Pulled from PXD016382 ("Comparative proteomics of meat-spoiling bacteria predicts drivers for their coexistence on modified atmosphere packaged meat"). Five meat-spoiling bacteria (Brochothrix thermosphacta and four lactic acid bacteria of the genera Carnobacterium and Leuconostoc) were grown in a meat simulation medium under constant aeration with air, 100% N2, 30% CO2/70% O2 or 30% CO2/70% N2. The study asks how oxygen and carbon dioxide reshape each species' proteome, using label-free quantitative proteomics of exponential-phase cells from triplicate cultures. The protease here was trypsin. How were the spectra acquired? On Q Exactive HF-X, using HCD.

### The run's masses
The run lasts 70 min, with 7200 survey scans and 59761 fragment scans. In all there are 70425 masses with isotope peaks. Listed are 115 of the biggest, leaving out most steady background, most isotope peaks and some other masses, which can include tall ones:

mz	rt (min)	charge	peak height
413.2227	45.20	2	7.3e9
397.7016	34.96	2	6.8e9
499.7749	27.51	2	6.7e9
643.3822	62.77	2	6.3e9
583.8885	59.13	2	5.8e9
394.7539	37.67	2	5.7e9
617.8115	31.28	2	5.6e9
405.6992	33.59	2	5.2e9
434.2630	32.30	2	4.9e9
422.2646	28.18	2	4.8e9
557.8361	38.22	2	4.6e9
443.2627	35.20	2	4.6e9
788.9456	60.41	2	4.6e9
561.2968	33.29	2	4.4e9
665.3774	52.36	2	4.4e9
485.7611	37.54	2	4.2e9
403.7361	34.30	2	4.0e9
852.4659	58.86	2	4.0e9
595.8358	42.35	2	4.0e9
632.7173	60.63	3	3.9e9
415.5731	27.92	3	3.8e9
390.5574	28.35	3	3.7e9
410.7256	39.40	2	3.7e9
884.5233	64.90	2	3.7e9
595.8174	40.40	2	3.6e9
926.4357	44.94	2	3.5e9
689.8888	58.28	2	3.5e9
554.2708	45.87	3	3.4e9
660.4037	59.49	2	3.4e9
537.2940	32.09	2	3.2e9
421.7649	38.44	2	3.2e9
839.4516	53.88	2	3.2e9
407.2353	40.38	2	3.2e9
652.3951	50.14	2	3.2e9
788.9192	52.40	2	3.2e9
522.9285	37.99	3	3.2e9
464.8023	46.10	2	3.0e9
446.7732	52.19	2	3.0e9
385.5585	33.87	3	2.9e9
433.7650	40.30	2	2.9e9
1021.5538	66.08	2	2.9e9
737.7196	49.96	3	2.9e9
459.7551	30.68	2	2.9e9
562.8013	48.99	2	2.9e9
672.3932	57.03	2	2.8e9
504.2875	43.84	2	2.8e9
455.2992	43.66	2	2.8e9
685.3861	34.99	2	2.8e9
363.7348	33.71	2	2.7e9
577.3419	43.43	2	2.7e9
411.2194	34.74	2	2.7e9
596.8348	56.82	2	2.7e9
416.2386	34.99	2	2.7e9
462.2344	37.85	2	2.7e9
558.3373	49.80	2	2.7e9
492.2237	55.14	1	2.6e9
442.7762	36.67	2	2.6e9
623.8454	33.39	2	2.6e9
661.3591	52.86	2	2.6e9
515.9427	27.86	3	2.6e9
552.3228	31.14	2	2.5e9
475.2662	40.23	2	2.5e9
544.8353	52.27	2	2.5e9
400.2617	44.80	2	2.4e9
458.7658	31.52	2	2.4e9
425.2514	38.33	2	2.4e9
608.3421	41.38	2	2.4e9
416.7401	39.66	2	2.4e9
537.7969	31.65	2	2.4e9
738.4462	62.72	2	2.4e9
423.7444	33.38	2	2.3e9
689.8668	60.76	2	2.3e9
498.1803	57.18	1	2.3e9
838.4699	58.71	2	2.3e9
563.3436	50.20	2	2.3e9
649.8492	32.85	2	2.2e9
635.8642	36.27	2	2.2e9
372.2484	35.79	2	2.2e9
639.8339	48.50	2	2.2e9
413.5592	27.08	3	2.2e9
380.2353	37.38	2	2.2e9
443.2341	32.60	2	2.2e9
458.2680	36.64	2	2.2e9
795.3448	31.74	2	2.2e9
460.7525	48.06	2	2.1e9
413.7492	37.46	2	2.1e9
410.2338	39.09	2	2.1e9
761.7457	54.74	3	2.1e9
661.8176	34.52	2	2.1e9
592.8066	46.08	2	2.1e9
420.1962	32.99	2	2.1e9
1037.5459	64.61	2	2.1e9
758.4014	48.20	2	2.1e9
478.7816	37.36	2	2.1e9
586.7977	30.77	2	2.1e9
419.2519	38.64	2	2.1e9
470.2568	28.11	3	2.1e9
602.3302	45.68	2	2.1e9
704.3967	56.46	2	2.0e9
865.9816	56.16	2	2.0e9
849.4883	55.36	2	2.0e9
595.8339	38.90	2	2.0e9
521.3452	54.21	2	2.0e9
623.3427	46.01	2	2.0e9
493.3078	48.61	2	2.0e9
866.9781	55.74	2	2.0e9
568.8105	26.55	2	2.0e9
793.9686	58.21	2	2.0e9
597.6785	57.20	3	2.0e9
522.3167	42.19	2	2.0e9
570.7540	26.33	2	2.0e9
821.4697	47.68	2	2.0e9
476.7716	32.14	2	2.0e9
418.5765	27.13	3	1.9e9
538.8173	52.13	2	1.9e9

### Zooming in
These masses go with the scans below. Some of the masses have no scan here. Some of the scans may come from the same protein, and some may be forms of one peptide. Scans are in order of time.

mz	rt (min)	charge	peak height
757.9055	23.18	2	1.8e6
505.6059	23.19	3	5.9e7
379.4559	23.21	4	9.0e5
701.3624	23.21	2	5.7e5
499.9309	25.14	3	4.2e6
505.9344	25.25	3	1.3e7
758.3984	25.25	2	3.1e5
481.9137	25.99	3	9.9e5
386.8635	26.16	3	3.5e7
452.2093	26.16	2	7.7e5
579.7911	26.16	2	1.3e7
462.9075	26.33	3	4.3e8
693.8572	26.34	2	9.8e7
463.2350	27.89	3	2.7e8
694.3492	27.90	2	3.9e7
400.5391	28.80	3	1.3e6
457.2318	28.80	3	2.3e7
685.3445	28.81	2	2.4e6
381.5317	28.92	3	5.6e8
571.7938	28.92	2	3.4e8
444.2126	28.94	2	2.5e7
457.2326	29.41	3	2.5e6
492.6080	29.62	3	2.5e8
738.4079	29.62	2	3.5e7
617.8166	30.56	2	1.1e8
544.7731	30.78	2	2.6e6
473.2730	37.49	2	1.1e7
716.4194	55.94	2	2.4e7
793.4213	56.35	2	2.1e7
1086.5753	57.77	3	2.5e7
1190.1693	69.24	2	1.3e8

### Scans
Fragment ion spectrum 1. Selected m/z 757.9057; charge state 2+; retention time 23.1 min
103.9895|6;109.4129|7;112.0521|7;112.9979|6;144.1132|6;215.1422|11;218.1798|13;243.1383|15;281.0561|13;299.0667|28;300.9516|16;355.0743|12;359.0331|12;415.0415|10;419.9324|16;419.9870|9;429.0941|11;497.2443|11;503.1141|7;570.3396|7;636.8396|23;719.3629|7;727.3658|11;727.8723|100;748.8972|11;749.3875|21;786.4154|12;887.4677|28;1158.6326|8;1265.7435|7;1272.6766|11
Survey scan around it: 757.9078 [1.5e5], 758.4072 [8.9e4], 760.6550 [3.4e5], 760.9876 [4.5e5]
First choice: IENGTITSETGHKK, very likely
Protein: ABC transporter ATP-binding protein (BTBSAS_10224, A0A1D2KCC4)
Fragment ions: 570.3396 is y5, 786.4154 is y7, 887.4677 is y8, 1158.6326 is y11, 1272.6766 is y12, 636.8396 is y12²⁺, 243.1383 is b2, 497.2443 is b5-H2O, 215.1422 is a2, 748.8972 is precursor-H2O²⁺, 749.3875 is precursor-NH3²⁺

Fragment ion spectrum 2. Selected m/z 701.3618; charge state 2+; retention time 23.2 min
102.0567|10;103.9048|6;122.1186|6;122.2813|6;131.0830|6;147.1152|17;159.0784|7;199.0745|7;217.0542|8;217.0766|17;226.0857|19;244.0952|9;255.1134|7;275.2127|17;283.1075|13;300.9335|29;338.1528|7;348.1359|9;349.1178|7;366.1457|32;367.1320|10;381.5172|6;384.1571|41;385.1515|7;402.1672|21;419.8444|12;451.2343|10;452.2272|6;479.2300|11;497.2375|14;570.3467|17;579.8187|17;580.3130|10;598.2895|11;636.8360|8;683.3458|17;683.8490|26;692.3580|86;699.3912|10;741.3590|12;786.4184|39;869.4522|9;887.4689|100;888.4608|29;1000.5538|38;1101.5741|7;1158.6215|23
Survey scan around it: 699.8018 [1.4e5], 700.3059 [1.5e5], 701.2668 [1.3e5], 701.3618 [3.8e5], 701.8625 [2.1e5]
Compared with scan 1, the neutral mass is about 113.09 Da lighter. The two peak together, so the shorter may have broken off the longer in the ion source. The peaks in common include that scan's y5, y7, y8, y11 and y12²⁺.
First choice: ENGTITSETGHKK, near certain
Protein: ABC transporter ATP-binding protein (BTBSAS_10224, A0A1D2KCC4)
Fragment ions: 147.1152 is y1, 275.2127 is y2, 570.3467 is y5, 699.3912 is y6, 786.4184 is y7, 887.4689 is y8, 1000.5538 is y9, 1158.6215 is y11, 579.8187 is y11²⁺, 636.8360 is y12²⁺, 244.0952 is b2, 402.1672 is b4, 869.4522 is y8-H2O, 226.0857 is b2-H2O, 283.1075 is b3-H2O, 384.1571 is b4-H2O, 497.2375 is b5-H2O, 598.2895 is b6-H2O, 102.0567 is a1, 692.3580 is precursor-H2O²⁺, 131.0830 is internal-GT-CO, 159.0784 is internal-GT

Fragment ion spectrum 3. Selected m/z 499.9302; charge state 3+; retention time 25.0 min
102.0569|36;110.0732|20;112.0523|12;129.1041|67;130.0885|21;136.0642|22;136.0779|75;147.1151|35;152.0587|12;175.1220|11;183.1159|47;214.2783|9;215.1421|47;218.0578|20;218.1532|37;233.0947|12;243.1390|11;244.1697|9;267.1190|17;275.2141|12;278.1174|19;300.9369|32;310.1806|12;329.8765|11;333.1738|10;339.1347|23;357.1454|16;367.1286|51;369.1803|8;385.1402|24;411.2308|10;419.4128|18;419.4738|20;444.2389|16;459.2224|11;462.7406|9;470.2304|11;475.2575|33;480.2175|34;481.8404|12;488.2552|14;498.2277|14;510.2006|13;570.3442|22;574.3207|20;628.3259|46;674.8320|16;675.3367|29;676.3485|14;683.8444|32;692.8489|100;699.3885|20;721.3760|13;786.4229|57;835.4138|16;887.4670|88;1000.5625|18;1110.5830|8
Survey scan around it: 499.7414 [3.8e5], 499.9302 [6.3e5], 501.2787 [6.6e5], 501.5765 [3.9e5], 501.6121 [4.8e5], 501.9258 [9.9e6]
Relative to scan 1, the neutral mass is about 17.03 Da lighter. The peaks in common include scan 1's b2, y5, y7 and y8. Moved by the same mass, divided by the ion's charge: that scan's y12²⁺ to 628.3259.
First choice: IEN[-17.0265]GTITSETGHKK, likely
Protein: ABC transporter ATP-binding protein (BTBSAS_10224, A0A1D2KCC4), if the peptide is right
Fragment ions: 147.1151 is y1, 275.2141 is y2, 570.3442 is y5, 699.3885 is y6, 786.4229 is y7, 887.4670 is y8, 444.2389 is y8²⁺, 1000.5625 is y9, 628.3259 is y12²⁺, 692.8489 is y13²⁺, 243.1390 is b2, 498.2277 is b5, 129.1041 is y1-H2O, 130.0885 is y1-NH3, 683.8444 is y13-H2O²⁺, 480.2175 is b5-H2O, 215.1421 is a2, 470.2304 is a5, 369.1803 is internal-N[-17.0265]GTI, 385.1402 is internal-EN[-17.0265]GT, 102.0569 is immonium E, 110.0732 is immonium H

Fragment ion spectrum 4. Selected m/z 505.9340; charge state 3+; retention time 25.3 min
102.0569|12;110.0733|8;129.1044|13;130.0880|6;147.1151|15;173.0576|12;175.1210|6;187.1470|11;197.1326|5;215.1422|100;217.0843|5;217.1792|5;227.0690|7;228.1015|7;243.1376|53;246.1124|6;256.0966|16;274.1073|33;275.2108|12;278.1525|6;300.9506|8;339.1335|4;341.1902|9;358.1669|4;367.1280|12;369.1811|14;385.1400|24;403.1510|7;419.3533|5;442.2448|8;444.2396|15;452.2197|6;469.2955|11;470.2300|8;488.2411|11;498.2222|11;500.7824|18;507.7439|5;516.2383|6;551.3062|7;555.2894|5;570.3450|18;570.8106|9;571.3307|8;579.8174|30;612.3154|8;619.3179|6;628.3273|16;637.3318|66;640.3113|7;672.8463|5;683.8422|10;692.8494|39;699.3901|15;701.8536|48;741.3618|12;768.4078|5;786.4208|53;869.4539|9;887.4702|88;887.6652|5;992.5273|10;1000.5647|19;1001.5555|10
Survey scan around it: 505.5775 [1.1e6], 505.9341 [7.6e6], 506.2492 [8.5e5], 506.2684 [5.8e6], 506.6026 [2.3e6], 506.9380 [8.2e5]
Relative to scan 1, this peptide measures about 0.98 Da heavier. Shared peaks include scan 1's b2, y5, y7 and y8. Moved by the same mass, divided by the ion's charge: scan 1's y12²⁺ to 637.3318.
First choice: IEN[+0.9840]GTITSETGHKK, near certain
Protein: ABC transporter ATP-binding protein (BTBSAS_10224, A0A1D2KCC4)
Fragment ions: 147.1151 is y1, 275.2108 is y2, 469.2955 is y4, 570.3450 is y5, 699.3901 is y6, 786.4208 is y7, 887.4702 is y8, 444.2396 is y8²⁺, 1000.5647 is y9, 500.7824 is y9²⁺, 551.3062 is y10²⁺, 579.8174 is y11²⁺, 637.3318 is y12²⁺, 701.8536 is y13²⁺, 243.1376 is b2, 358.1669 is b3, 516.2383 is b5, 129.1044 is y1-H2O, 130.0880 is y1-NH3, 341.1902 is y6-H2O²⁺, 768.4078 is y7-H2O, 869.4539 is y8-H2O, 570.8106 is y11-H2O²⁺, 628.3273 is y12-H2O²⁺, 692.8494 is y13-H2O²⁺, 498.2222 is b5-H2O, 215.1422 is a2, 488.2411 is a5, 173.0576 is internal-N[+0.9840]G, 217.0843 is internal-SE, 256.0966 is internal-N[+0.9840]GT-H2O, 274.1073 is internal-N[+0.9840]GT, 403.1510 is internal-EN[+0.9840]GT, 102.0569 is immonium E, 110.0733 is immonium H

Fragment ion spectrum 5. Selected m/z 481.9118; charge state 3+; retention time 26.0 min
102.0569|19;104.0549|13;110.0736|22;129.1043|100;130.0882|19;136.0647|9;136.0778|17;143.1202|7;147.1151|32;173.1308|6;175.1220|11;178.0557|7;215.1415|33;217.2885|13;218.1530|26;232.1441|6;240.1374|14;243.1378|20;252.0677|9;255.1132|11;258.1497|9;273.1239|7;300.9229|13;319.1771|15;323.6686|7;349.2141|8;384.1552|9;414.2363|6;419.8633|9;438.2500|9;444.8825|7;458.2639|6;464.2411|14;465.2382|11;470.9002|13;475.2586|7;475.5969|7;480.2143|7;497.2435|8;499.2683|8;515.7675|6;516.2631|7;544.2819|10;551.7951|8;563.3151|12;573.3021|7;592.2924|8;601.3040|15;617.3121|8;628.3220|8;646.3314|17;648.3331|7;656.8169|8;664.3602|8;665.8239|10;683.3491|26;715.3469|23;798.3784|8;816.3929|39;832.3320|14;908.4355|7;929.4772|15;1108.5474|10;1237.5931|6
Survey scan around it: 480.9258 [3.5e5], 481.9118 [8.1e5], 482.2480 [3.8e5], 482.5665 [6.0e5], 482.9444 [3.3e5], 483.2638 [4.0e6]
Against scan 1, this peptide measures about 71.08 Da lighter. Recurring here: that scan's b2. Shifted by that mass, divided by the ion's charge: scan 1's y5 to 499.2683 (y4 here), y7 to 715.3469 (y6 here), y8 to 816.3929 (y7 here), y12²⁺ to 601.3040 (y11²⁺ here).
First choice: IENGTITSETGH[+57.0215]K, likely
Protein: ABC transporter ATP-binding protein (BTBSAS_10224, A0A1D2KCC4), if the peptide is right
Fragment ions: 147.1151 is y1, 499.2683 is y4, 628.3220 is y5, 715.3469 is y6, 816.3929 is y7, 929.4772 is y8, 465.2382 is y8²⁺, 515.7675 is y9²⁺, 544.2819 is y10²⁺, 601.3040 is y11²⁺, 665.8239 is y12²⁺, 243.1378 is b2, 129.1043 is y1-H2O, 130.0882 is y1-NH3, 798.3784 is y7-H2O, 592.2924 is y11-H2O²⁺, 656.8169 is y12-H2O²⁺, 497.2435 is b5-H2O, 215.1415 is a2, 255.1132 is internal-NGT-H2O, 273.1239 is internal-NGT, 102.0569 is immonium E, 110.0736 is immonium H

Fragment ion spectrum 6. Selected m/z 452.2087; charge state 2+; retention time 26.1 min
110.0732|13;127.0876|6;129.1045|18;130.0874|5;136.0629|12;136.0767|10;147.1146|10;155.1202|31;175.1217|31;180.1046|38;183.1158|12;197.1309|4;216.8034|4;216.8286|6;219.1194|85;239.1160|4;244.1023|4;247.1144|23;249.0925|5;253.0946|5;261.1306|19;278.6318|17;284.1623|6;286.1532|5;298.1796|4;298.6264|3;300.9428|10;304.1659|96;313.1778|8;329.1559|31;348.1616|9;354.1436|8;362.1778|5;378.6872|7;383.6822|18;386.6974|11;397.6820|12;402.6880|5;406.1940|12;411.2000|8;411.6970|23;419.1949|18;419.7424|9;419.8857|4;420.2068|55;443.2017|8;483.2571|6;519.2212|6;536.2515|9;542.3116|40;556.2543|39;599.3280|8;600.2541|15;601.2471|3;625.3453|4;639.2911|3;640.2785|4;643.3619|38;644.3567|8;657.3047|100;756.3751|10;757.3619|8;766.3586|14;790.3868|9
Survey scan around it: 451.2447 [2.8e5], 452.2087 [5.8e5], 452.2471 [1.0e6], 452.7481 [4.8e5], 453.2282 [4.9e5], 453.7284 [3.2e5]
First choice: M[+15.9949]VTHDER, near certain
Protein: ABC transporter ATP-binding protein (BTBSAS_10224, A0A1D2KCC4)
Fragment ions: 175.1217 is y1, 304.1659 is y2, 419.1949 is y3, 556.2543 is y4, 278.6318 is y4²⁺, 657.3047 is y5, 329.1559 is y5²⁺, 756.3751 is y6, 378.6872 is y6²⁺, 247.1144 is b2, 348.1616 is b3, 600.2541 is b5, 286.1532 is y2-H2O, 639.2911 is y5-H2O, 640.2785 is y5-NH3, 183.1158 is b2-CH4SO, 284.1623 is b3-CH4SO, 536.2515 is b5-CH4SO, 219.1194 is a2, 420.2068 is precursor-CH4SO²⁺, 443.2017 is precursor-H2O²⁺, 239.1160 is internal-TH, 253.0946 is internal-HD, 354.1436 is internal-THD, 110.0732 is immonium H

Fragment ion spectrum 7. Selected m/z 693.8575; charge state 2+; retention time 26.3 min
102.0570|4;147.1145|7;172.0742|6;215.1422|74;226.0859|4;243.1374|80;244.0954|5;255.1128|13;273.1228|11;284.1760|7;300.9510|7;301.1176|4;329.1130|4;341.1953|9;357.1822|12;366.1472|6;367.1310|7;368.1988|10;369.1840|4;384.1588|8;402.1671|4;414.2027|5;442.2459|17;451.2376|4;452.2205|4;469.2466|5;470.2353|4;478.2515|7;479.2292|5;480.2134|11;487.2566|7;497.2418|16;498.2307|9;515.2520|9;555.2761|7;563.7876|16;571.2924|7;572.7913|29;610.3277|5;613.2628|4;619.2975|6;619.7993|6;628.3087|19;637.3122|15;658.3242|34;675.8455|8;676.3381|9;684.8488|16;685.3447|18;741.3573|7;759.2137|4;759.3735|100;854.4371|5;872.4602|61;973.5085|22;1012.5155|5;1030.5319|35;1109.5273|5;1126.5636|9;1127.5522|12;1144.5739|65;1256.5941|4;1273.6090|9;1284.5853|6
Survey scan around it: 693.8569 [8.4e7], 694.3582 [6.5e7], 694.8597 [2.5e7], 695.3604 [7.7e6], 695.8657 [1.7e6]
Relative to scan 1, the neutral mass is about 128.10 Da lighter. The peaks in common include scan 1's b2. Moved by the same mass: that scan's y5 to 442.2459 (y4 here), y7 to 658.3242 (y6 here), y8 to 759.3735 (y7 here), y11 to 1030.5319 (y10 here), y12 to 1144.5739 (y11 here).
First choice: IENGTITSETGHK, near certain
Protein: ABC transporter ATP-binding protein (BTBSAS_10224, A0A1D2KCC4)
Fragment ions: 147.1145 is y1, 284.1760 is y2, 341.1953 is y3, 442.2459 is y4, 571.2924 is y5, 658.3242 is y6, 759.3735 is y7, 872.4602 is y8, 973.5085 is y9, 487.2566 is y9²⁺, 1030.5319 is y10, 1144.5739 is y11, 572.7913 is y11²⁺, 1273.6090 is y12, 637.3122 is y12²⁺, 243.1374 is b2, 357.1822 is b3, 414.2027 is b4, 515.2520 is b5, 741.3573 is y7-H2O, 478.2515 is y9-H2O²⁺, 1012.5155 is y10-H2O, 1126.5636 is y11-H2O, 1127.5522 is y11-NH3, 563.7876 is y11-H2O²⁺, 1256.5941 is y12-NH3, 628.3087 is y12-H2O²⁺, 497.2418 is b5-H2O, 498.2307 is b5-NH3, 610.3277 is b6-H2O, 215.1422 is a2, 684.8488 is precursor-H2O²⁺, 685.3447 is precursor-NH3²⁺, 172.0742 is internal-NG, 226.0859 is internal-EN-H2O, 244.0954 is internal-EN, 255.1128 is internal-NGT-H2O, 273.1228 is internal-NGT, 301.1176 is internal-ENG, 402.1671 is internal-ENGT, 102.0570 is immonium E

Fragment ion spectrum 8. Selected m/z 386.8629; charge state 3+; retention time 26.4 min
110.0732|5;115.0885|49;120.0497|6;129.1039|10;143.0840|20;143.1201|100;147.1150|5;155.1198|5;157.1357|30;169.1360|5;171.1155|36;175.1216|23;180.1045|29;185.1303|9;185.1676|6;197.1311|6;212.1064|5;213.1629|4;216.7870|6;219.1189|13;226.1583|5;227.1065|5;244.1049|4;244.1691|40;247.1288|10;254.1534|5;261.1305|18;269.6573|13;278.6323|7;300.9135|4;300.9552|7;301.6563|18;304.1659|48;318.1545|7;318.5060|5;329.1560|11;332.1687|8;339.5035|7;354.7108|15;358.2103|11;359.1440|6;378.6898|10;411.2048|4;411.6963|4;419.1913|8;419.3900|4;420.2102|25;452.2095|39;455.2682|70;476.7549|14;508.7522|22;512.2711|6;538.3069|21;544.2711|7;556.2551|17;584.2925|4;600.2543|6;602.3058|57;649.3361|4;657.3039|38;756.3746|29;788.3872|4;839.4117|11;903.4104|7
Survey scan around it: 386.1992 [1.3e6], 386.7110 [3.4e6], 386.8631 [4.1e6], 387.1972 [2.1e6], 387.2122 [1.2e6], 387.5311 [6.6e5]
Relative to scan 6, this peptide measures about 255.16 Da heavier. The two peak together, so the shorter may have broken off the longer in the ion source. The peaks in common include that scan's y2, y3, y4, y4²⁺, y5, y5²⁺, y6 and y6²⁺.
First choice: AAIM[+15.9949]VTHDER, near certain
Protein: ABC transporter ATP-binding protein (BTBSAS_10224, A0A1D2KCC4)
Fragment ions: 175.1216 is y1, 304.1659 is y2, 419.1913 is y3, 556.2551 is y4, 278.6323 is y4²⁺, 657.3039 is y5, 329.1560 is y5²⁺, 756.3746 is y6, 378.6898 is y6²⁺, 903.4104 is y7, 452.2095 is y7²⁺, 508.7522 is y8²⁺, 339.5035 is y8³⁺, 544.2711 is y9²⁺, 143.0840 is b2, 839.4117 is y7-CH4SO, 420.2102 is y7-CH4SO²⁺, 476.7549 is y8-CH4SO²⁺, 512.2711 is y9-CH4SO²⁺, 115.0885 is a2, 332.1687 is internal-AIM[+15.9949], 110.0732 is immonium H

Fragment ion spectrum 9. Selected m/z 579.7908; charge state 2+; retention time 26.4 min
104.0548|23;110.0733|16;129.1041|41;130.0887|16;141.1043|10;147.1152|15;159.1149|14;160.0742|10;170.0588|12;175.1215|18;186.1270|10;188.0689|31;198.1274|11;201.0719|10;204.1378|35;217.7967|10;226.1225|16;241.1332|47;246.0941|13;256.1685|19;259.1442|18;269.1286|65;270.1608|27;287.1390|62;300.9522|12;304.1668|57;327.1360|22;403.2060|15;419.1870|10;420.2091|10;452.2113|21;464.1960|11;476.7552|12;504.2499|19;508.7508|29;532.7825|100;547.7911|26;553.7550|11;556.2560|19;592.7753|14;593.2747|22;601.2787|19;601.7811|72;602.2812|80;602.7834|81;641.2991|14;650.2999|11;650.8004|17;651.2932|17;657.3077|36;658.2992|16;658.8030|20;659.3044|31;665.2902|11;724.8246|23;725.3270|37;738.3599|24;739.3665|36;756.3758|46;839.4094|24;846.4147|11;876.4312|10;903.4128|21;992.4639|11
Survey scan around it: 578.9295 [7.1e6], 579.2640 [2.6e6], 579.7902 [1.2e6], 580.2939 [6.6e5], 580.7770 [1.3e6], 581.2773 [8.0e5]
The same neutral mass as scan 8, in a different charge state and at about the same time. The peaks in common include scan 8's y2, y3, y4, y5, y6, y7, y7²⁺ and y8²⁺.
First choice: AAIM[+15.9949]VTHDER, near certain
Protein: ABC transporter ATP-binding protein (BTBSAS_10224, A0A1D2KCC4)
Fragment ions: 175.1215 is y1, 304.1668 is y2, 419.1870 is y3, 556.2560 is y4, 657.3077 is y5, 756.3758 is y6, 903.4128 is y7, 452.2113 is y7²⁺, 508.7508 is y8²⁺, 256.1685 is b3, 403.2060 is b4, 287.1390 is y2-NH3, 738.3599 is y6-H2O, 839.4094 is y7-CH4SO, 420.2091 is y7-CH4SO²⁺, 476.7552 is y8-CH4SO²⁺, 547.7911 is precursor-CH4SO²⁺, 104.0548 is immonium M, 110.0733 is immonium H

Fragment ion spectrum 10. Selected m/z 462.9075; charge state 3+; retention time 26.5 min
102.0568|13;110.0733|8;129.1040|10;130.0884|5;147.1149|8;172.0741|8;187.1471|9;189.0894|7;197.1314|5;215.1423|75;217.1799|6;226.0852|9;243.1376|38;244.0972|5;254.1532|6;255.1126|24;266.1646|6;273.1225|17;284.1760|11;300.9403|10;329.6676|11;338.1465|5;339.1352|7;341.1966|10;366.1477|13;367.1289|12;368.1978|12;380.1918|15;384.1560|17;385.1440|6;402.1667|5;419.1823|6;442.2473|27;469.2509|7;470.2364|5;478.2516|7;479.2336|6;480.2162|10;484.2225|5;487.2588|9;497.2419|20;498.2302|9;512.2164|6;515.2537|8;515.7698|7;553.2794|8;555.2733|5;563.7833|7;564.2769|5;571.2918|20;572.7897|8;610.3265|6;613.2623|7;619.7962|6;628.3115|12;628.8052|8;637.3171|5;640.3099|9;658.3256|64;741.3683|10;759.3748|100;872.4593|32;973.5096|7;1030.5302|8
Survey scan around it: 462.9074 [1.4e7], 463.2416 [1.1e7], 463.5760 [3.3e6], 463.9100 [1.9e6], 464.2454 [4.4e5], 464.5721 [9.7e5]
Same neutral mass as scan 7, at another charge and at about the same time. Recurring here: that scan's y6, y7, y8, y9, y9²⁺, y10, y11²⁺ and y12²⁺.
First choice: IENGTITSETGHK, near certain
Protein: ABC transporter ATP-binding protein (BTBSAS_10224, A0A1D2KCC4)
Fragment ions: 147.1149 is y1, 284.1760 is y2, 341.1966 is y3, 442.2473 is y4, 571.2918 is y5, 658.3256 is y6, 329.6676 is y6²⁺, 759.3748 is y7, 380.1918 is y7²⁺, 872.4593 is y8, 973.5096 is y9, 487.2588 is y9²⁺, 1030.5302 is y10, 515.7698 is y10²⁺, 572.7897 is y11²⁺, 637.3171 is y12²⁺, 243.1376 is b2, 515.2537 is b5, 129.1040 is y1-H2O, 130.0884 is y1-NH3, 266.1646 is y2-H2O, 553.2794 is y5-H2O, 640.3099 is y6-H2O, 741.3683 is y7-H2O, 478.2516 is y9-H2O²⁺, 563.7833 is y11-H2O²⁺, 564.2769 is y11-NH3²⁺, 628.3115 is y12-H2O²⁺, 628.8052 is y12-NH3²⁺, 497.2419 is b5-H2O, 498.2302 is b5-NH3, 610.3265 is b6-H2O, 215.1423 is a2, 172.0741 is internal-NG, 189.0894 is internal-TS, 226.0852 is internal-EN-H2O, 244.0972 is internal-EN, 255.1126 is internal-NGT-H2O, 273.1225 is internal-NGT, 402.1667 is internal-ENGT, 419.1823 is internal-TSET, 102.0568 is immonium E, 110.0733 is immonium H

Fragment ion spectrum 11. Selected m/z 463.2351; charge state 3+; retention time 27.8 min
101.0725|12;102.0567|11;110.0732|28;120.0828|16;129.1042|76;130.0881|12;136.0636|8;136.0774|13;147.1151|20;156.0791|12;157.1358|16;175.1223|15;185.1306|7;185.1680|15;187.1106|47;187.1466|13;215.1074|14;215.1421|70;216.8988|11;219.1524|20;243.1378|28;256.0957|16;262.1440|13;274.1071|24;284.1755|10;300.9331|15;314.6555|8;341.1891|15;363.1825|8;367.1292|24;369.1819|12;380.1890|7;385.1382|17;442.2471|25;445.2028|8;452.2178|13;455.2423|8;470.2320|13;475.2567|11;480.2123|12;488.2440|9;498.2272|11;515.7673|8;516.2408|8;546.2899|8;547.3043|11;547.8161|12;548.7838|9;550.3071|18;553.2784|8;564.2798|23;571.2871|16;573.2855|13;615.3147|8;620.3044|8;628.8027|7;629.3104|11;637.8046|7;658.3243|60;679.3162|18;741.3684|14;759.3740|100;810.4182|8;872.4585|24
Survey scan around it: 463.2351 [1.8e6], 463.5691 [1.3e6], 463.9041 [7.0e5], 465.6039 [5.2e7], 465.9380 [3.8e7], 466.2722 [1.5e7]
Relative to scan 10, this peptide measures about 0.98 Da heavier. The peaks in common include that scan's y2, y4, y5, y6, y7, y7²⁺, y8 and y10²⁺. Shifted by that mass, divided by the ion's charge: that scan's b5 to 516.2408, y11²⁺ to 573.2855, y12²⁺ to 637.8046.
First choice: IEN[+0.9840]GTITSETGHK, near certain
Protein: ABC transporter ATP-binding protein (BTBSAS_10224, A0A1D2KCC4)
Fragment ions: 147.1151 is y1, 284.1755 is y2, 442.2471 is y4, 571.2871 is y5, 658.3243 is y6, 759.3740 is y7, 380.1890 is y7²⁺, 872.4585 is y8, 515.7673 is y10²⁺, 573.2855 is y11²⁺, 637.8046 is y12²⁺, 243.1378 is b2, 516.2408 is b5, 129.1042 is y1-H2O, 130.0881 is y1-NH3, 553.2784 is y5-H2O, 741.3684 is y7-H2O, 564.2798 is y11-H2O²⁺, 628.8027 is y12-H2O²⁺, 498.2272 is b5-H2O, 215.1421 is a2, 488.2440 is a5, 256.0957 is internal-N[+0.9840]GT-H2O, 274.1071 is internal-N[+0.9840]GT, 102.0567 is immonium E, 110.0732 is immonium H, 629.3104 is y12-H2O²⁺ isotope

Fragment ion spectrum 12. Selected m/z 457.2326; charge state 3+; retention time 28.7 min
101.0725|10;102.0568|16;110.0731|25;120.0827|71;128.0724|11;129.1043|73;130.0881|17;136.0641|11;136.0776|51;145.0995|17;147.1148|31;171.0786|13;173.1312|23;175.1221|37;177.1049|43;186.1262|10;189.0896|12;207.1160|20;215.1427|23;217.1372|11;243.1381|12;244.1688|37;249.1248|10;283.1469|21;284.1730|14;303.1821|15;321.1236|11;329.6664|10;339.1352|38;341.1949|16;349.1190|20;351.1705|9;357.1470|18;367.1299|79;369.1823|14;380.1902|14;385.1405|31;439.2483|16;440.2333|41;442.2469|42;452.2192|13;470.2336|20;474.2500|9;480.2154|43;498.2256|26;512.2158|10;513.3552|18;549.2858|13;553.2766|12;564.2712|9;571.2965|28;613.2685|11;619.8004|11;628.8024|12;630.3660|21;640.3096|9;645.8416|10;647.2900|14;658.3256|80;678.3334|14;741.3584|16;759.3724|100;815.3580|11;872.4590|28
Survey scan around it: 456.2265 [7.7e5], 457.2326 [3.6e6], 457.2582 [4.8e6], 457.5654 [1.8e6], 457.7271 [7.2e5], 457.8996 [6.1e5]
Relative to scan 7, the neutral mass is about 17.02 Da lighter. Shared peaks include scan 7's y1, y2, y3, y4, y5, y6, y7 and y8. Shifted by that mass, divided by the ion's charge: scan 7's b5 to 498.2256, y11²⁺ to 564.2712, y12²⁺ to 628.8024.
First choice: IEN[-17.0265]GTITSETGHK, likely
Protein: ABC transporter ATP-binding protein (BTBSAS_10224, A0A1D2KCC4), if the peptide is right
Fragment ions: 147.1148 is y1, 284.1730 is y2, 341.1949 is y3, 442.2469 is y4, 571.2965 is y5, 658.3256 is y6, 329.6664 is y6²⁺, 759.3724 is y7, 380.1902 is y7²⁺, 872.4590 is y8, 564.2712 is y11²⁺, 628.8024 is y12²⁺, 243.1381 is b2, 498.2256 is b5, 129.1043 is y1-H2O, 130.0881 is y1-NH3, 553.2766 is y5-H2O, 640.3096 is y6-H2O, 741.3584 is y7-H2O, 619.8004 is y12-H2O²⁺, 480.2154 is b5-H2O, 215.1427 is a2, 470.2336 is a5, 369.1823 is internal-N[-17.0265]GTI, 385.1405 is internal-EN[-17.0265]GT, 102.0568 is immonium E, 110.0731 is immonium H

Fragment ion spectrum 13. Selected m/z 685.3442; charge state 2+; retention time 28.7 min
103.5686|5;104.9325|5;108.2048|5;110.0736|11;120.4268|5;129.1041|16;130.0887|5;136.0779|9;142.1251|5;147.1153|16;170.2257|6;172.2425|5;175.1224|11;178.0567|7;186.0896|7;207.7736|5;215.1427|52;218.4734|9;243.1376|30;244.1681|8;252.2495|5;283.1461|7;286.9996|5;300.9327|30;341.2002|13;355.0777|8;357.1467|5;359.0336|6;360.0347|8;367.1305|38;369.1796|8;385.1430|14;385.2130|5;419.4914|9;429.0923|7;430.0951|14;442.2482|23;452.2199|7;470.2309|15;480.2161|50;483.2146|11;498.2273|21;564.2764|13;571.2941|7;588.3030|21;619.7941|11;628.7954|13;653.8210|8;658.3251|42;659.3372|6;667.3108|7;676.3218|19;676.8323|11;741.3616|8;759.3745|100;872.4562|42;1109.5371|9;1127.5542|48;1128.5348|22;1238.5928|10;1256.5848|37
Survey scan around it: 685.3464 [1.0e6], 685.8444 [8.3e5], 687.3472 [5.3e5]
Against scan 7, this peptide measures about 17.03 Da lighter. Shared peaks include that scan's b2, y1, y3, y4, y5, y6, y7 and y8. Shifted by that mass, divided by the ion's charge: scan 7's b5 to 498.2273, y11 to 1127.5542, y11²⁺ to 564.2764, y12 to 1256.5848, y12²⁺ to 628.7954.
First choice: IEN[-17.0265]GTITSETGHK, likely
Protein: ABC transporter ATP-binding protein (BTBSAS_10224, A0A1D2KCC4), if the peptide is right
Fragment ions: 147.1153 is y1, 341.2002 is y3, 442.2482 is y4, 571.2941 is y5, 658.3251 is y6, 759.3745 is y7, 872.4562 is y8, 1127.5542 is y11, 564.2764 is y11²⁺, 1256.5848 is y12, 628.7954 is y12²⁺, 243.1376 is b2, 498.2273 is b5, 129.1041 is y1-H2O, 130.0887 is y1-NH3, 741.3616 is y7-H2O, 1109.5371 is y11-H2O, 1238.5928 is y12-H2O, 619.7941 is y12-H2O²⁺, 480.2161 is b5-H2O, 215.1427 is a2, 470.2309 is a5, 676.8323 is precursor-NH3²⁺, 369.1796 is internal-N[-17.0265]GTI, 385.1430 is internal-EN[-17.0265]GT, 110.0736 is immonium H

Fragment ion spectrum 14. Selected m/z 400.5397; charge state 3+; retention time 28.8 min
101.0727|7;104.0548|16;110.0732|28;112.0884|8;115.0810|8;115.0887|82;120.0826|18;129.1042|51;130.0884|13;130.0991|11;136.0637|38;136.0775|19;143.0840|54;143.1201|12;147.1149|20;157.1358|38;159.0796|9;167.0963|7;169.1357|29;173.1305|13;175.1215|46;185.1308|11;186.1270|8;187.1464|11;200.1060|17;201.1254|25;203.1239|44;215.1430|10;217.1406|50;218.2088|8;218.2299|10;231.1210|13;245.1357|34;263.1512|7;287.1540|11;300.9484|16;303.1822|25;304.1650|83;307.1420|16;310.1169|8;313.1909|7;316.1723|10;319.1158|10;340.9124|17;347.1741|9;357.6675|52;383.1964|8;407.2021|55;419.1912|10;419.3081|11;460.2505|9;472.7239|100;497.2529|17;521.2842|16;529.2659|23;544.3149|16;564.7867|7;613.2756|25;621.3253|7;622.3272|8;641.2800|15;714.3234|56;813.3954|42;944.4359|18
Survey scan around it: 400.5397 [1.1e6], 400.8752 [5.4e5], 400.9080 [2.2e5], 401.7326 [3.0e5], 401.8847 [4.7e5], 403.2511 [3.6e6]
Compared with scan 9, this peptide measures about 41.03 Da heavier. Shared peaks include scan 9's y1, y2 and y3. Shifted by that mass, divided by the ion's charge: that scan's y7 to 944.4359, y7²⁺ to 472.7239, y8²⁺ to 529.2659.
First choice: AAIMVTH[+57.0215]DER, very likely
Protein: ABC transporter ATP-binding protein (BTBSAS_10224, A0A1D2KCC4)
Fragment ions: 175.1215 is y1, 304.1650 is y2, 419.1912 is y3, 613.2756 is y4, 307.1420 is y4²⁺, 714.3234 is y5, 357.6675 is y5²⁺, 813.3954 is y6, 407.2021 is y6²⁺, 944.4359 is y7, 472.7239 is y7²⁺, 529.2659 is y8²⁺, 564.7867 is y9²⁺, 143.0840 is b2, 115.0887 is a2, 157.1358 is internal-AI-CO, 173.1305 is internal-VT-CO, 185.1308 is internal-AI, 201.1254 is internal-VT, 203.1239 is internal-MV-CO, 217.1406 is internal-IM-CO, 231.1210 is internal-MV, 245.1357 is internal-IM, 310.1169 is internal-H[+57.0215]D, 316.1723 is internal-AIM, 104.0548 is immonium M, 110.0732 is immonium H, 112.0884 is immonium R-NH3

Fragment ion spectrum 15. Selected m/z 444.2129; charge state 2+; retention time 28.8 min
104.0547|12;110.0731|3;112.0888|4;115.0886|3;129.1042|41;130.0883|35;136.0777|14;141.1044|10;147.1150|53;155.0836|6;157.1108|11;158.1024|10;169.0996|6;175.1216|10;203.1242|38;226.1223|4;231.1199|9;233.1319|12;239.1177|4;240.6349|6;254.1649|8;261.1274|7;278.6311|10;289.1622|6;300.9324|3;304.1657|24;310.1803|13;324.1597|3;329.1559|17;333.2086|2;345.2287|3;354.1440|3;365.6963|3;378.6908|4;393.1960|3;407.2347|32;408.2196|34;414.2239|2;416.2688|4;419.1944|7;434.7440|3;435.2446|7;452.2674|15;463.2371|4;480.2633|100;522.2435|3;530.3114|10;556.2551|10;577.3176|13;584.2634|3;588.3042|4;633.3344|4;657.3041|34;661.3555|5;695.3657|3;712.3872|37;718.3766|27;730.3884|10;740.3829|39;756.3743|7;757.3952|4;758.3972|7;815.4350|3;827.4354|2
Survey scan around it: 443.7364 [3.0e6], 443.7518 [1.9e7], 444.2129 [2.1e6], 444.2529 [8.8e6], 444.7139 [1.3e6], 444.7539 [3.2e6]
Against scan 6, this peptide measures about 15.99 Da lighter. The peaks in common include scan 6's y2, y3, y4, y4²⁺, y5, y5²⁺, y6 and y6²⁺. Shifted by that mass: that scan's b2 to 231.1199, b5 to 584.2634.
First choice: MVTHDER, near certain
Protein: ABC transporter ATP-binding protein (BTBSAS_10224, A0A1D2KCC4)
Fragment ions: 175.1216 is y1, 304.1657 is y2, 419.1944 is y3, 556.2551 is y4, 278.6311 is y4²⁺, 657.3041 is y5, 329.1559 is y5²⁺, 756.3743 is y6, 378.6908 is y6²⁺, 231.1199 is b2, 584.2634 is b5, 157.1108 is y1-H2O, 203.1242 is a2, 354.1440 is internal-THD, 104.0547 is immonium M, 110.0731 is immonium H, 112.0888 is immonium R-NH3

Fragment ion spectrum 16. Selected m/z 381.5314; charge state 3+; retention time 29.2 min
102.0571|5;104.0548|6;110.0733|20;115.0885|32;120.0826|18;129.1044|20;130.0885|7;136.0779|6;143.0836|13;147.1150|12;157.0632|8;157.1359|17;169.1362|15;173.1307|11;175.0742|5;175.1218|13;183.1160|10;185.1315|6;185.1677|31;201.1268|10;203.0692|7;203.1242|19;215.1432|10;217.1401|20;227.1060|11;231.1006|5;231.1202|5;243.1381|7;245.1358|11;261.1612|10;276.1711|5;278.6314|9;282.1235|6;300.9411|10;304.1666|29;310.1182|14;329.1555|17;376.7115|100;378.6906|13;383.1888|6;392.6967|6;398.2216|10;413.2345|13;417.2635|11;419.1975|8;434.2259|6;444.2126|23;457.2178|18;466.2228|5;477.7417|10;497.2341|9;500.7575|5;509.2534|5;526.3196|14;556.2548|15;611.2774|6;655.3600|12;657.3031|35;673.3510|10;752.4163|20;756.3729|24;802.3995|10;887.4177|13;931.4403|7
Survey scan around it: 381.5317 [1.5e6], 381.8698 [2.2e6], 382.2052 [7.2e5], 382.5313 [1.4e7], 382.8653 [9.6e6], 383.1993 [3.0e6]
Compared with scan 14, the neutral mass is about 57.02 Da lighter. The peaks in common include scan 14's b2, y1, y2 and y3. Shifted by that mass, divided by the ion's charge: that scan's y4 to 556.2548, y4²⁺ to 278.6314, y5 to 657.3031, y5²⁺ to 329.1555, y6 to 756.3729.
First choice: AAIMVTHDER, near certain
Protein: ABC transporter ATP-binding protein (BTBSAS_10224, A0A1D2KCC4)
Fragment ions: 175.1218 is y1, 304.1666 is y2, 419.1975 is y3, 556.2548 is y4, 278.6314 is y4²⁺, 657.3031 is y5, 329.1555 is y5²⁺, 756.3729 is y6, 378.6906 is y6²⁺, 887.4177 is y7, 444.2126 is y7²⁺, 500.7575 is y8²⁺, 143.0836 is b2, 115.0885 is a2, 102.0571 is immonium E, 104.0548 is immonium M, 110.0733 is immonium H

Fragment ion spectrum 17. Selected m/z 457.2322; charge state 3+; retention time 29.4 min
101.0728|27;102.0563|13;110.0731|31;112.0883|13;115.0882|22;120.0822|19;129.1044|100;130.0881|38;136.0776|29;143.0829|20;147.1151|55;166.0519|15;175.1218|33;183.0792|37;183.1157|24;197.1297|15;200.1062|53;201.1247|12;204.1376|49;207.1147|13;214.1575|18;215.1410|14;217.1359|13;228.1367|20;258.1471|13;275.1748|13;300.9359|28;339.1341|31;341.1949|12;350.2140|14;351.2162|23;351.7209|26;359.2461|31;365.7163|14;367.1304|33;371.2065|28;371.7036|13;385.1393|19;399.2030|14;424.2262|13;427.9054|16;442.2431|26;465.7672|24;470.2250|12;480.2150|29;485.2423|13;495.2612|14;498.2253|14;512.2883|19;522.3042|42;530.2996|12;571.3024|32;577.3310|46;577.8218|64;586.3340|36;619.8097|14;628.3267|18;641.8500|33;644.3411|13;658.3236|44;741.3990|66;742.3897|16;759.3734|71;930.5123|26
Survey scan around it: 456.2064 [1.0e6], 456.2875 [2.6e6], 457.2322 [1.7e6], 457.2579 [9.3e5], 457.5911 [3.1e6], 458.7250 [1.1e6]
Compared with scan 7, this peptide measures about 17.03 Da lighter. Recurring here: scan 7's y1, y3, y4, y6 and y7. Shifted by that mass: scan 7's b5 to 498.2253.
First choice: IEN[-17.0265]GTITSETGHK, likely
Protein: ABC transporter ATP-binding protein (BTBSAS_10224, A0A1D2KCC4), if the peptide is right
Fragment ions: 147.1151 is y1, 341.1949 is y3, 442.2431 is y4, 658.3236 is y6, 759.3734 is y7, 498.2253 is b5, 129.1044 is y1-H2O, 130.0881 is y1-NH3, 480.2150 is b5-H2O, 215.1410 is a2, 385.1393 is internal-EN[-17.0265]GT, 102.0563 is immonium E, 110.0731 is immonium H

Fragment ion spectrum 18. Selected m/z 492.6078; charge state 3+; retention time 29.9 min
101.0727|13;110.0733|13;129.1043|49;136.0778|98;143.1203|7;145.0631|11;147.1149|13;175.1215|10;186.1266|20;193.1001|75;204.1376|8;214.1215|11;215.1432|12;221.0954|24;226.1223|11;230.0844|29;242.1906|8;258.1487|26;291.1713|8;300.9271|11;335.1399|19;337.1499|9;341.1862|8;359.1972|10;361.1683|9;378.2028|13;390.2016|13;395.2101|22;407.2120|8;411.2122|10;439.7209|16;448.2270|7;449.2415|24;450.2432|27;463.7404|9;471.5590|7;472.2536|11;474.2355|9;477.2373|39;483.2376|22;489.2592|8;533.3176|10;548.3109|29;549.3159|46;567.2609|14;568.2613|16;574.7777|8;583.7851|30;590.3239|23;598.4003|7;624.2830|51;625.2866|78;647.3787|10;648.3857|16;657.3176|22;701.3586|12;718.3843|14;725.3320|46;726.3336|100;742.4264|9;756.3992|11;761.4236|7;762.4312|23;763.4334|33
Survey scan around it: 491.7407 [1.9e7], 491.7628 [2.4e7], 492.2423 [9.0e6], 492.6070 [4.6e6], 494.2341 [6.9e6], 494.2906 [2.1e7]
First choice: LKQYPQQLSGGEK, near certain
Protein: ABC transporter ATP-binding protein (BTBSAS_10224, A0A1D2KCC4)
Fragment ions: 147.1149 is y1, 390.2016 is y4, 477.2373 is y5, 590.3239 is y6, 718.3843 is y7, 472.2536 is y9²⁺, 242.1906 is b2, 533.3176 is b4, 129.1043 is y1-H2O, 258.1487 is y2-H2O, 701.3586 is y7-NH3, 463.7404 is y9-NH3²⁺, 101.0727 is immonium Q, 136.0778 is immonium Y
Probable co-eluting peptide: GYNVVASSGK, 2+, precursor 491.26. Ions: 204.1376 is y2, 221.0954 is b2, 291.1713 is y3, 335.1399 is b3, 378.2028 is y4, 449.2415 is y5, 548.3109 is y6, 647.3787 is y7, 761.4236 is y8

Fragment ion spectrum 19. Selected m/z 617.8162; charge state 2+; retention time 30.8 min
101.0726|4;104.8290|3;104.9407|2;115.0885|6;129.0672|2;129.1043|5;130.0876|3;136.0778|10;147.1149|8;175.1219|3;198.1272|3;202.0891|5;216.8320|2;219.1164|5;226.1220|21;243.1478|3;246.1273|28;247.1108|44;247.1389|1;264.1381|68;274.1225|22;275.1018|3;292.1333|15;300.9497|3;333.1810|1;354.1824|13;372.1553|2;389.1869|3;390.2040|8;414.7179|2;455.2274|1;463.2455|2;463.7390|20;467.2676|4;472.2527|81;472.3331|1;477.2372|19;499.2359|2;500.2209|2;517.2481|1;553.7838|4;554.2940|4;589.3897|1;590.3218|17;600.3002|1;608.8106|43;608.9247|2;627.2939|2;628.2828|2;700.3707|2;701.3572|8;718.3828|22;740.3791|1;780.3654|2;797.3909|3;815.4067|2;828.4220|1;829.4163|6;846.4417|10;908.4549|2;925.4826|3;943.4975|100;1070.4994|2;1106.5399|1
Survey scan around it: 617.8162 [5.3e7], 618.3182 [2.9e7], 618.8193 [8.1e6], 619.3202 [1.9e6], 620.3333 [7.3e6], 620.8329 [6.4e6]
Against scan 18, the neutral mass is about 241.18 Da lighter. Recurring here: that scan's y1, y4, y5, y6, y7 and y9²⁺. Shifted by that mass: that scan's b4 to 292.1333 (b2 here).
First choice: QYPQQLSGGEK, near certain
Protein: ABC transporter ATP-binding protein (BTBSAS_10224, A0A1D2KCC4)
Fragment ions: 147.1149 is y1, 333.1810 is y3, 390.2040 is y4, 477.2372 is y5, 590.3218 is y6, 718.3828 is y7, 846.4417 is y8, 943.4975 is y9, 472.2527 is y9²⁺, 553.7838 is y10²⁺, 292.1333 is b2, 389.1869 is b3, 517.2481 is b4, 129.1043 is y1-H2O, 130.0876 is y1-NH3, 700.3707 is y7-H2O, 701.3572 is y7-NH3, 829.4163 is y8-NH3, 414.7179 is y8-H2O²⁺, 925.4826 is y9-H2O, 463.2455 is y9-H2O²⁺, 463.7390 is y9-NH3²⁺, 274.1225 is b2-H2O, 499.2359 is b4-H2O, 500.2209 is b4-NH3, 627.2939 is b5-H2O, 628.2828 is b5-NH3, 740.3791 is b6-H2O, 1070.4994 is b10-H2O, 101.0726 is a1, 264.1381 is a2, 608.8106 is precursor-H2O²⁺, 198.1272 is internal-PQ-CO, 226.1220 is internal-PQ, 354.1824 is internal-PQQ, 467.2676 is internal-PQQL, 136.0778 is immonium Y

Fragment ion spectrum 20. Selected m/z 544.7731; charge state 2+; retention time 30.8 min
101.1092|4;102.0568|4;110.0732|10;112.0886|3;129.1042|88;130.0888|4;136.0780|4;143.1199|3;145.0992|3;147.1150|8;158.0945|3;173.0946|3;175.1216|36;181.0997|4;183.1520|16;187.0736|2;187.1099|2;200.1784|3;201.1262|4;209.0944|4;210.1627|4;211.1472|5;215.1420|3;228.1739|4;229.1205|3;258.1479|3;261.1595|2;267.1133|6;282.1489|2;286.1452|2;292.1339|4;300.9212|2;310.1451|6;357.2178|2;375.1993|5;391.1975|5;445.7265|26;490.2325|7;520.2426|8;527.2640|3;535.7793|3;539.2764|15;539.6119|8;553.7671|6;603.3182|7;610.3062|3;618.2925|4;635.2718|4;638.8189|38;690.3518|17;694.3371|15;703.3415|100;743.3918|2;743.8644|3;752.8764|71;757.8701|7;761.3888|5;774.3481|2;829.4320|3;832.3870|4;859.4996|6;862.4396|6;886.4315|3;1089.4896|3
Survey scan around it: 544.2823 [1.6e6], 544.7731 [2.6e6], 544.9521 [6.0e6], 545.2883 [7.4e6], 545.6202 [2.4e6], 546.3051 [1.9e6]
First choice: EPTASLDAER, near certain
Protein: ABC transporter ATP-binding protein (BTBSAS_10224, A0A1D2KCC4)
Fragment ions: 175.1216 is y1, 490.2325 is y4, 603.3182 is y5, 690.3518 is y6, 761.3888 is y7, 862.4396 is y8, 158.0945 is y1-NH3, 209.0944 is b2-H2O, 310.1451 is b3-H2O, 102.0568 is a1, 112.0886 is immonium R-NH3

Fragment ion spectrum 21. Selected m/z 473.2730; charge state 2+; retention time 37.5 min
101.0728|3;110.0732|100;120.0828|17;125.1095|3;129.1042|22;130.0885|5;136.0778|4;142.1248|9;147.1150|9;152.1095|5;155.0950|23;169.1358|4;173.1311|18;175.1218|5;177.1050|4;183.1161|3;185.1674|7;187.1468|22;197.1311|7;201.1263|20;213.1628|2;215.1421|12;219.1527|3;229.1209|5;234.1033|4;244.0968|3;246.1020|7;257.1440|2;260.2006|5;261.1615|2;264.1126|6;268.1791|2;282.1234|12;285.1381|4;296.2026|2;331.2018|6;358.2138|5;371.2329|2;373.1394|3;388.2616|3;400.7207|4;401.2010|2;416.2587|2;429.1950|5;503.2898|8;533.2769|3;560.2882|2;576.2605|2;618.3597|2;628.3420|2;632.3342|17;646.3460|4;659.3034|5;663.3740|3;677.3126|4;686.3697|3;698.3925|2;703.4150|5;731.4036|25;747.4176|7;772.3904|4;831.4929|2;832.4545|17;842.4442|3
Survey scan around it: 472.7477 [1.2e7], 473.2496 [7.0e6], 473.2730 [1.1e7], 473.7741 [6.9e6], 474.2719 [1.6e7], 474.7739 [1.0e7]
First choice: LTVEDQLK, near certain
Protein: ABC transporter ATP-binding protein (BTBSAS_10224, A0A1D2KCC4)
Fragment ions: 147.1150 is y1, 260.2006 is y2, 388.2616 is y3, 503.2898 is y4, 632.3342 is y5, 731.4036 is y6, 832.4545 is y7, 215.1421 is b2, 129.1042 is y1-H2O, 130.0885 is y1-NH3, 371.2329 is y3-NH3, 197.1311 is b2-H2O, 296.2026 is b3-H2O, 187.1468 is a2, 373.1394 is internal-EDQ, 101.0728 is immonium Q

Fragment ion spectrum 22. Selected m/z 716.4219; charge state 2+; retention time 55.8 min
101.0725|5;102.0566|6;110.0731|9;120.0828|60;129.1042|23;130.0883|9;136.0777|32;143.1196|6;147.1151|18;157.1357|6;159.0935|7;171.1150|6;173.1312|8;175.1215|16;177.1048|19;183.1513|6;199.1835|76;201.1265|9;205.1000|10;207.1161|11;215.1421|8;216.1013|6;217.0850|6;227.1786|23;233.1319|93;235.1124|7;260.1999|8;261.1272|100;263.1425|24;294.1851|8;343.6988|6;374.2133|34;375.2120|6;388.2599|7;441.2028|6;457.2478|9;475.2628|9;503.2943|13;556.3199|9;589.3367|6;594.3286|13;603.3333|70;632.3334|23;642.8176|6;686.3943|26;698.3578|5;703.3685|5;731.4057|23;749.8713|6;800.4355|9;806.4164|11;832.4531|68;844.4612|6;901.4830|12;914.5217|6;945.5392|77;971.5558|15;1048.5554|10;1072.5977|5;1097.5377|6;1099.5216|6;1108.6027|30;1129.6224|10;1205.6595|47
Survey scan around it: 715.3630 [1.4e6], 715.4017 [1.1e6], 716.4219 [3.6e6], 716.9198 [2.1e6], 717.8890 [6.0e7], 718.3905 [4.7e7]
Relative to scan 21, this peptide measures about 486.30 Da heavier. Recurring here: scan 21's y1, y2, y3, y4, y5, y6 and y7.
First choice: LIPYLTVEDQLK, near certain
Protein: ABC transporter ATP-binding protein (BTBSAS_10224, A0A1D2KCC4)
Fragment ions: 147.1151 is y1, 260.1999 is y2, 388.2599 is y3, 503.2943 is y4, 632.3334 is y5, 731.4057 is y6, 832.4531 is y7, 945.5392 is y8, 1108.6027 is y9, 1205.6595 is y10, 603.3333 is y10²⁺, 227.1786 is b2, 129.1042 is y1-H2O, 130.0883 is y1-NH3, 594.3286 is y10-H2O²⁺, 199.1835 is a2, 173.1312 is internal-TV-CO, 201.1265 is internal-TV, 215.1421 is internal-LT, 233.1319 is internal-PY-CO, 261.1272 is internal-PY, 374.2133 is internal-IPY, 475.2628 is internal-PYLT, 101.0725 is immonium Q, 102.0566 is immonium E, 136.0777 is immonium Y

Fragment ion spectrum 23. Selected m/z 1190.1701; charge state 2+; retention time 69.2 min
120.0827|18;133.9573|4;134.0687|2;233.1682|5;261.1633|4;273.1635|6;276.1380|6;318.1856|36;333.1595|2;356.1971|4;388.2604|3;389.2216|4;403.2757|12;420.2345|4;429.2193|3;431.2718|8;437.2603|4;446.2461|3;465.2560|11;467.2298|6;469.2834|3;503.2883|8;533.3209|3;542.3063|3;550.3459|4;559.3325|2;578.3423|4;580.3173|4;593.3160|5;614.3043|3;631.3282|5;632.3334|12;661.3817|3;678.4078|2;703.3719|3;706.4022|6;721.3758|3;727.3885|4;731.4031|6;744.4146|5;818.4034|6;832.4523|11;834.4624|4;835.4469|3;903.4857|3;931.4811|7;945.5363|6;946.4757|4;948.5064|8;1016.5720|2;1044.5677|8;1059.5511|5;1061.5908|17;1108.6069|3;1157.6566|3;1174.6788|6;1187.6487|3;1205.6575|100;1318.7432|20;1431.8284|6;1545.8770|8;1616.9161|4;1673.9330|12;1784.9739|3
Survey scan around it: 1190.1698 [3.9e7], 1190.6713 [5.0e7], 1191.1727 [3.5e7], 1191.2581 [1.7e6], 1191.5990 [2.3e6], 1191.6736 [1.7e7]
Compared with scan 22, this peptide measures about 947.50 Da heavier. The peaks in common include that scan's y3, y4, y5, y6, y7, y8, y9 and y10. Moved by the same mass: scan 22's b2 to 1174.6788 (b11 here).
First choice: IGFIFQGANLIPYLTVEDQLK, near certain
Protein: ABC transporter ATP-binding protein (BTBSAS_10224, A0A1D2KCC4)
Fragment ions: 388.2604 is y3, 503.2883 is y4, 632.3334 is y5, 731.4031 is y6, 832.4523 is y7, 945.5363 is y8, 1108.6069 is y9, 1205.6575 is y10, 1318.7432 is y11, 1431.8284 is y12, 1545.8770 is y13, 1616.9161 is y14, 1673.9330 is y15, 318.1856 is b3, 431.2718 is b4, 578.3423 is b5, 706.4022 is b6, 834.4624 is b8, 948.5064 is b9, 1061.5908 is b10, 1174.6788 is b11, 1187.6487 is y10-H2O, 1784.9739 is y16-NH3, 931.4811 is b9-NH3, 1044.5677 is b10-NH3, 1157.6566 is b11-NH3, 403.2757 is a4, 550.3459 is a5, 678.4078 is a6, 233.1682 is internal-FI-CO, 261.1633 is internal-FI, 276.1380 is internal-FQ, 333.1595 is internal-FQG, 356.1971 is internal-GANL, 389.2216 is internal-IFQ, 446.2461 is internal-IFQG, 465.2560 is internal-GFIF, 703.3719 is internal-PYLTVE, 120.0827 is immonium F

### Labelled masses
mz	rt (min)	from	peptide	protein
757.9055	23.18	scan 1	IENGTITSETGHKK	ABC transporter ATP-binding protein (A0A1D2KCC4)
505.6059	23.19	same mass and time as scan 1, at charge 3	IENGTITSETGHKK	ABC transporter ATP-binding protein (A0A1D2KCC4)
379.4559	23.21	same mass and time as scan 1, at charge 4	IENGTITSETGHKK	ABC transporter ATP-binding protein (A0A1D2KCC4)
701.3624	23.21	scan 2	ENGTITSETGHKK	ABC transporter ATP-binding protein (A0A1D2KCC4)
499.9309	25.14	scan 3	IEN[-17.0265]GTITSETGHKK (uncertain)	ABC transporter ATP-binding protein (A0A1D2KCC4), if the peptide is right
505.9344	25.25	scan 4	IEN[+0.9840]GTITSETGHKK	ABC transporter ATP-binding protein (A0A1D2KCC4)
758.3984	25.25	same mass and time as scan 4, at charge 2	IEN[+0.9840]GTITSETGHKK	ABC transporter ATP-binding protein (A0A1D2KCC4)
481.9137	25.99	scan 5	IENGTITSETGH[+57.0215]K (uncertain)	ABC transporter ATP-binding protein (A0A1D2KCC4), if the peptide is right
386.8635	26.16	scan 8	AAIM[+15.9949]VTHDER	ABC transporter ATP-binding protein (A0A1D2KCC4)
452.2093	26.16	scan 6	M[+15.9949]VTHDER	ABC transporter ATP-binding protein (A0A1D2KCC4)
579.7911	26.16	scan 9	AAIM[+15.9949]VTHDER	ABC transporter ATP-binding protein (A0A1D2KCC4)
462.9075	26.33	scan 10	IENGTITSETGHK	ABC transporter ATP-binding protein (A0A1D2KCC4)
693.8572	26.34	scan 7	IENGTITSETGHK	ABC transporter ATP-binding protein (A0A1D2KCC4)
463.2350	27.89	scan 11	IEN[+0.9840]GTITSETGHK	ABC transporter ATP-binding protein (A0A1D2KCC4)
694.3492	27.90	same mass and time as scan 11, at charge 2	IEN[+0.9840]GTITSETGHK	ABC transporter ATP-binding protein (A0A1D2KCC4)
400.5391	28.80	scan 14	AAIMVTH[+57.0215]DER	ABC transporter ATP-binding protein (A0A1D2KCC4)
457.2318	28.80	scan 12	IEN[-17.0265]GTITSETGHK (uncertain)	ABC transporter ATP-binding protein (A0A1D2KCC4), if the peptide is right
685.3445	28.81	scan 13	IEN[-17.0265]GTITSETGHK (uncertain)	ABC transporter ATP-binding protein (A0A1D2KCC4), if the peptide is right
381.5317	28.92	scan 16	AAIMVTHDER	ABC transporter ATP-binding protein (A0A1D2KCC4)
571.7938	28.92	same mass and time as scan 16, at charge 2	AAIMVTHDER	ABC transporter ATP-binding protein (A0A1D2KCC4)
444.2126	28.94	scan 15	MVTHDER	ABC transporter ATP-binding protein (A0A1D2KCC4)
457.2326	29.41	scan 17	IEN[-17.0265]GTITSETGHK (uncertain)	ABC transporter ATP-binding protein (A0A1D2KCC4), if the peptide is right
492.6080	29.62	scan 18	LKQYPQQLSGGEK	ABC transporter ATP-binding protein (A0A1D2KCC4)
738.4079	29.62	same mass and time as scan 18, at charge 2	LKQYPQQLSGGEK	ABC transporter ATP-binding protein (A0A1D2KCC4)
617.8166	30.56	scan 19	QYPQQLSGGEK	ABC transporter ATP-binding protein (A0A1D2KCC4)
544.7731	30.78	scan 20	EPTASLDAER	ABC transporter ATP-binding protein (A0A1D2KCC4)
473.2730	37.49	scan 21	LTVEDQLK	ABC transporter ATP-binding protein (A0A1D2KCC4)
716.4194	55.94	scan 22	LIPYLTVEDQLK	ABC transporter ATP-binding protein (A0A1D2KCC4)
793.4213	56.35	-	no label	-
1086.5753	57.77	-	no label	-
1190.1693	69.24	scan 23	IGFIFQGANLIPYLTVEDQLK	ABC transporter ATP-binding protein (A0A1D2KCC4)

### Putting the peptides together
- Scans 1, 2, 4, 6, 7, 8, 9, 10, 11, 14, 15, 16, 18, 19, 20, 21, 22 and 23: 11 peptides of ABC transporter ATP-binding protein (BTBSAS_10224, A0A1D2KCC4). These scans cover residues 88-108, 135-147, 167-176, 194-203 and 214-227 of its 230 residues. Scans 3, 5, 12, 13 and 17 may belong here too.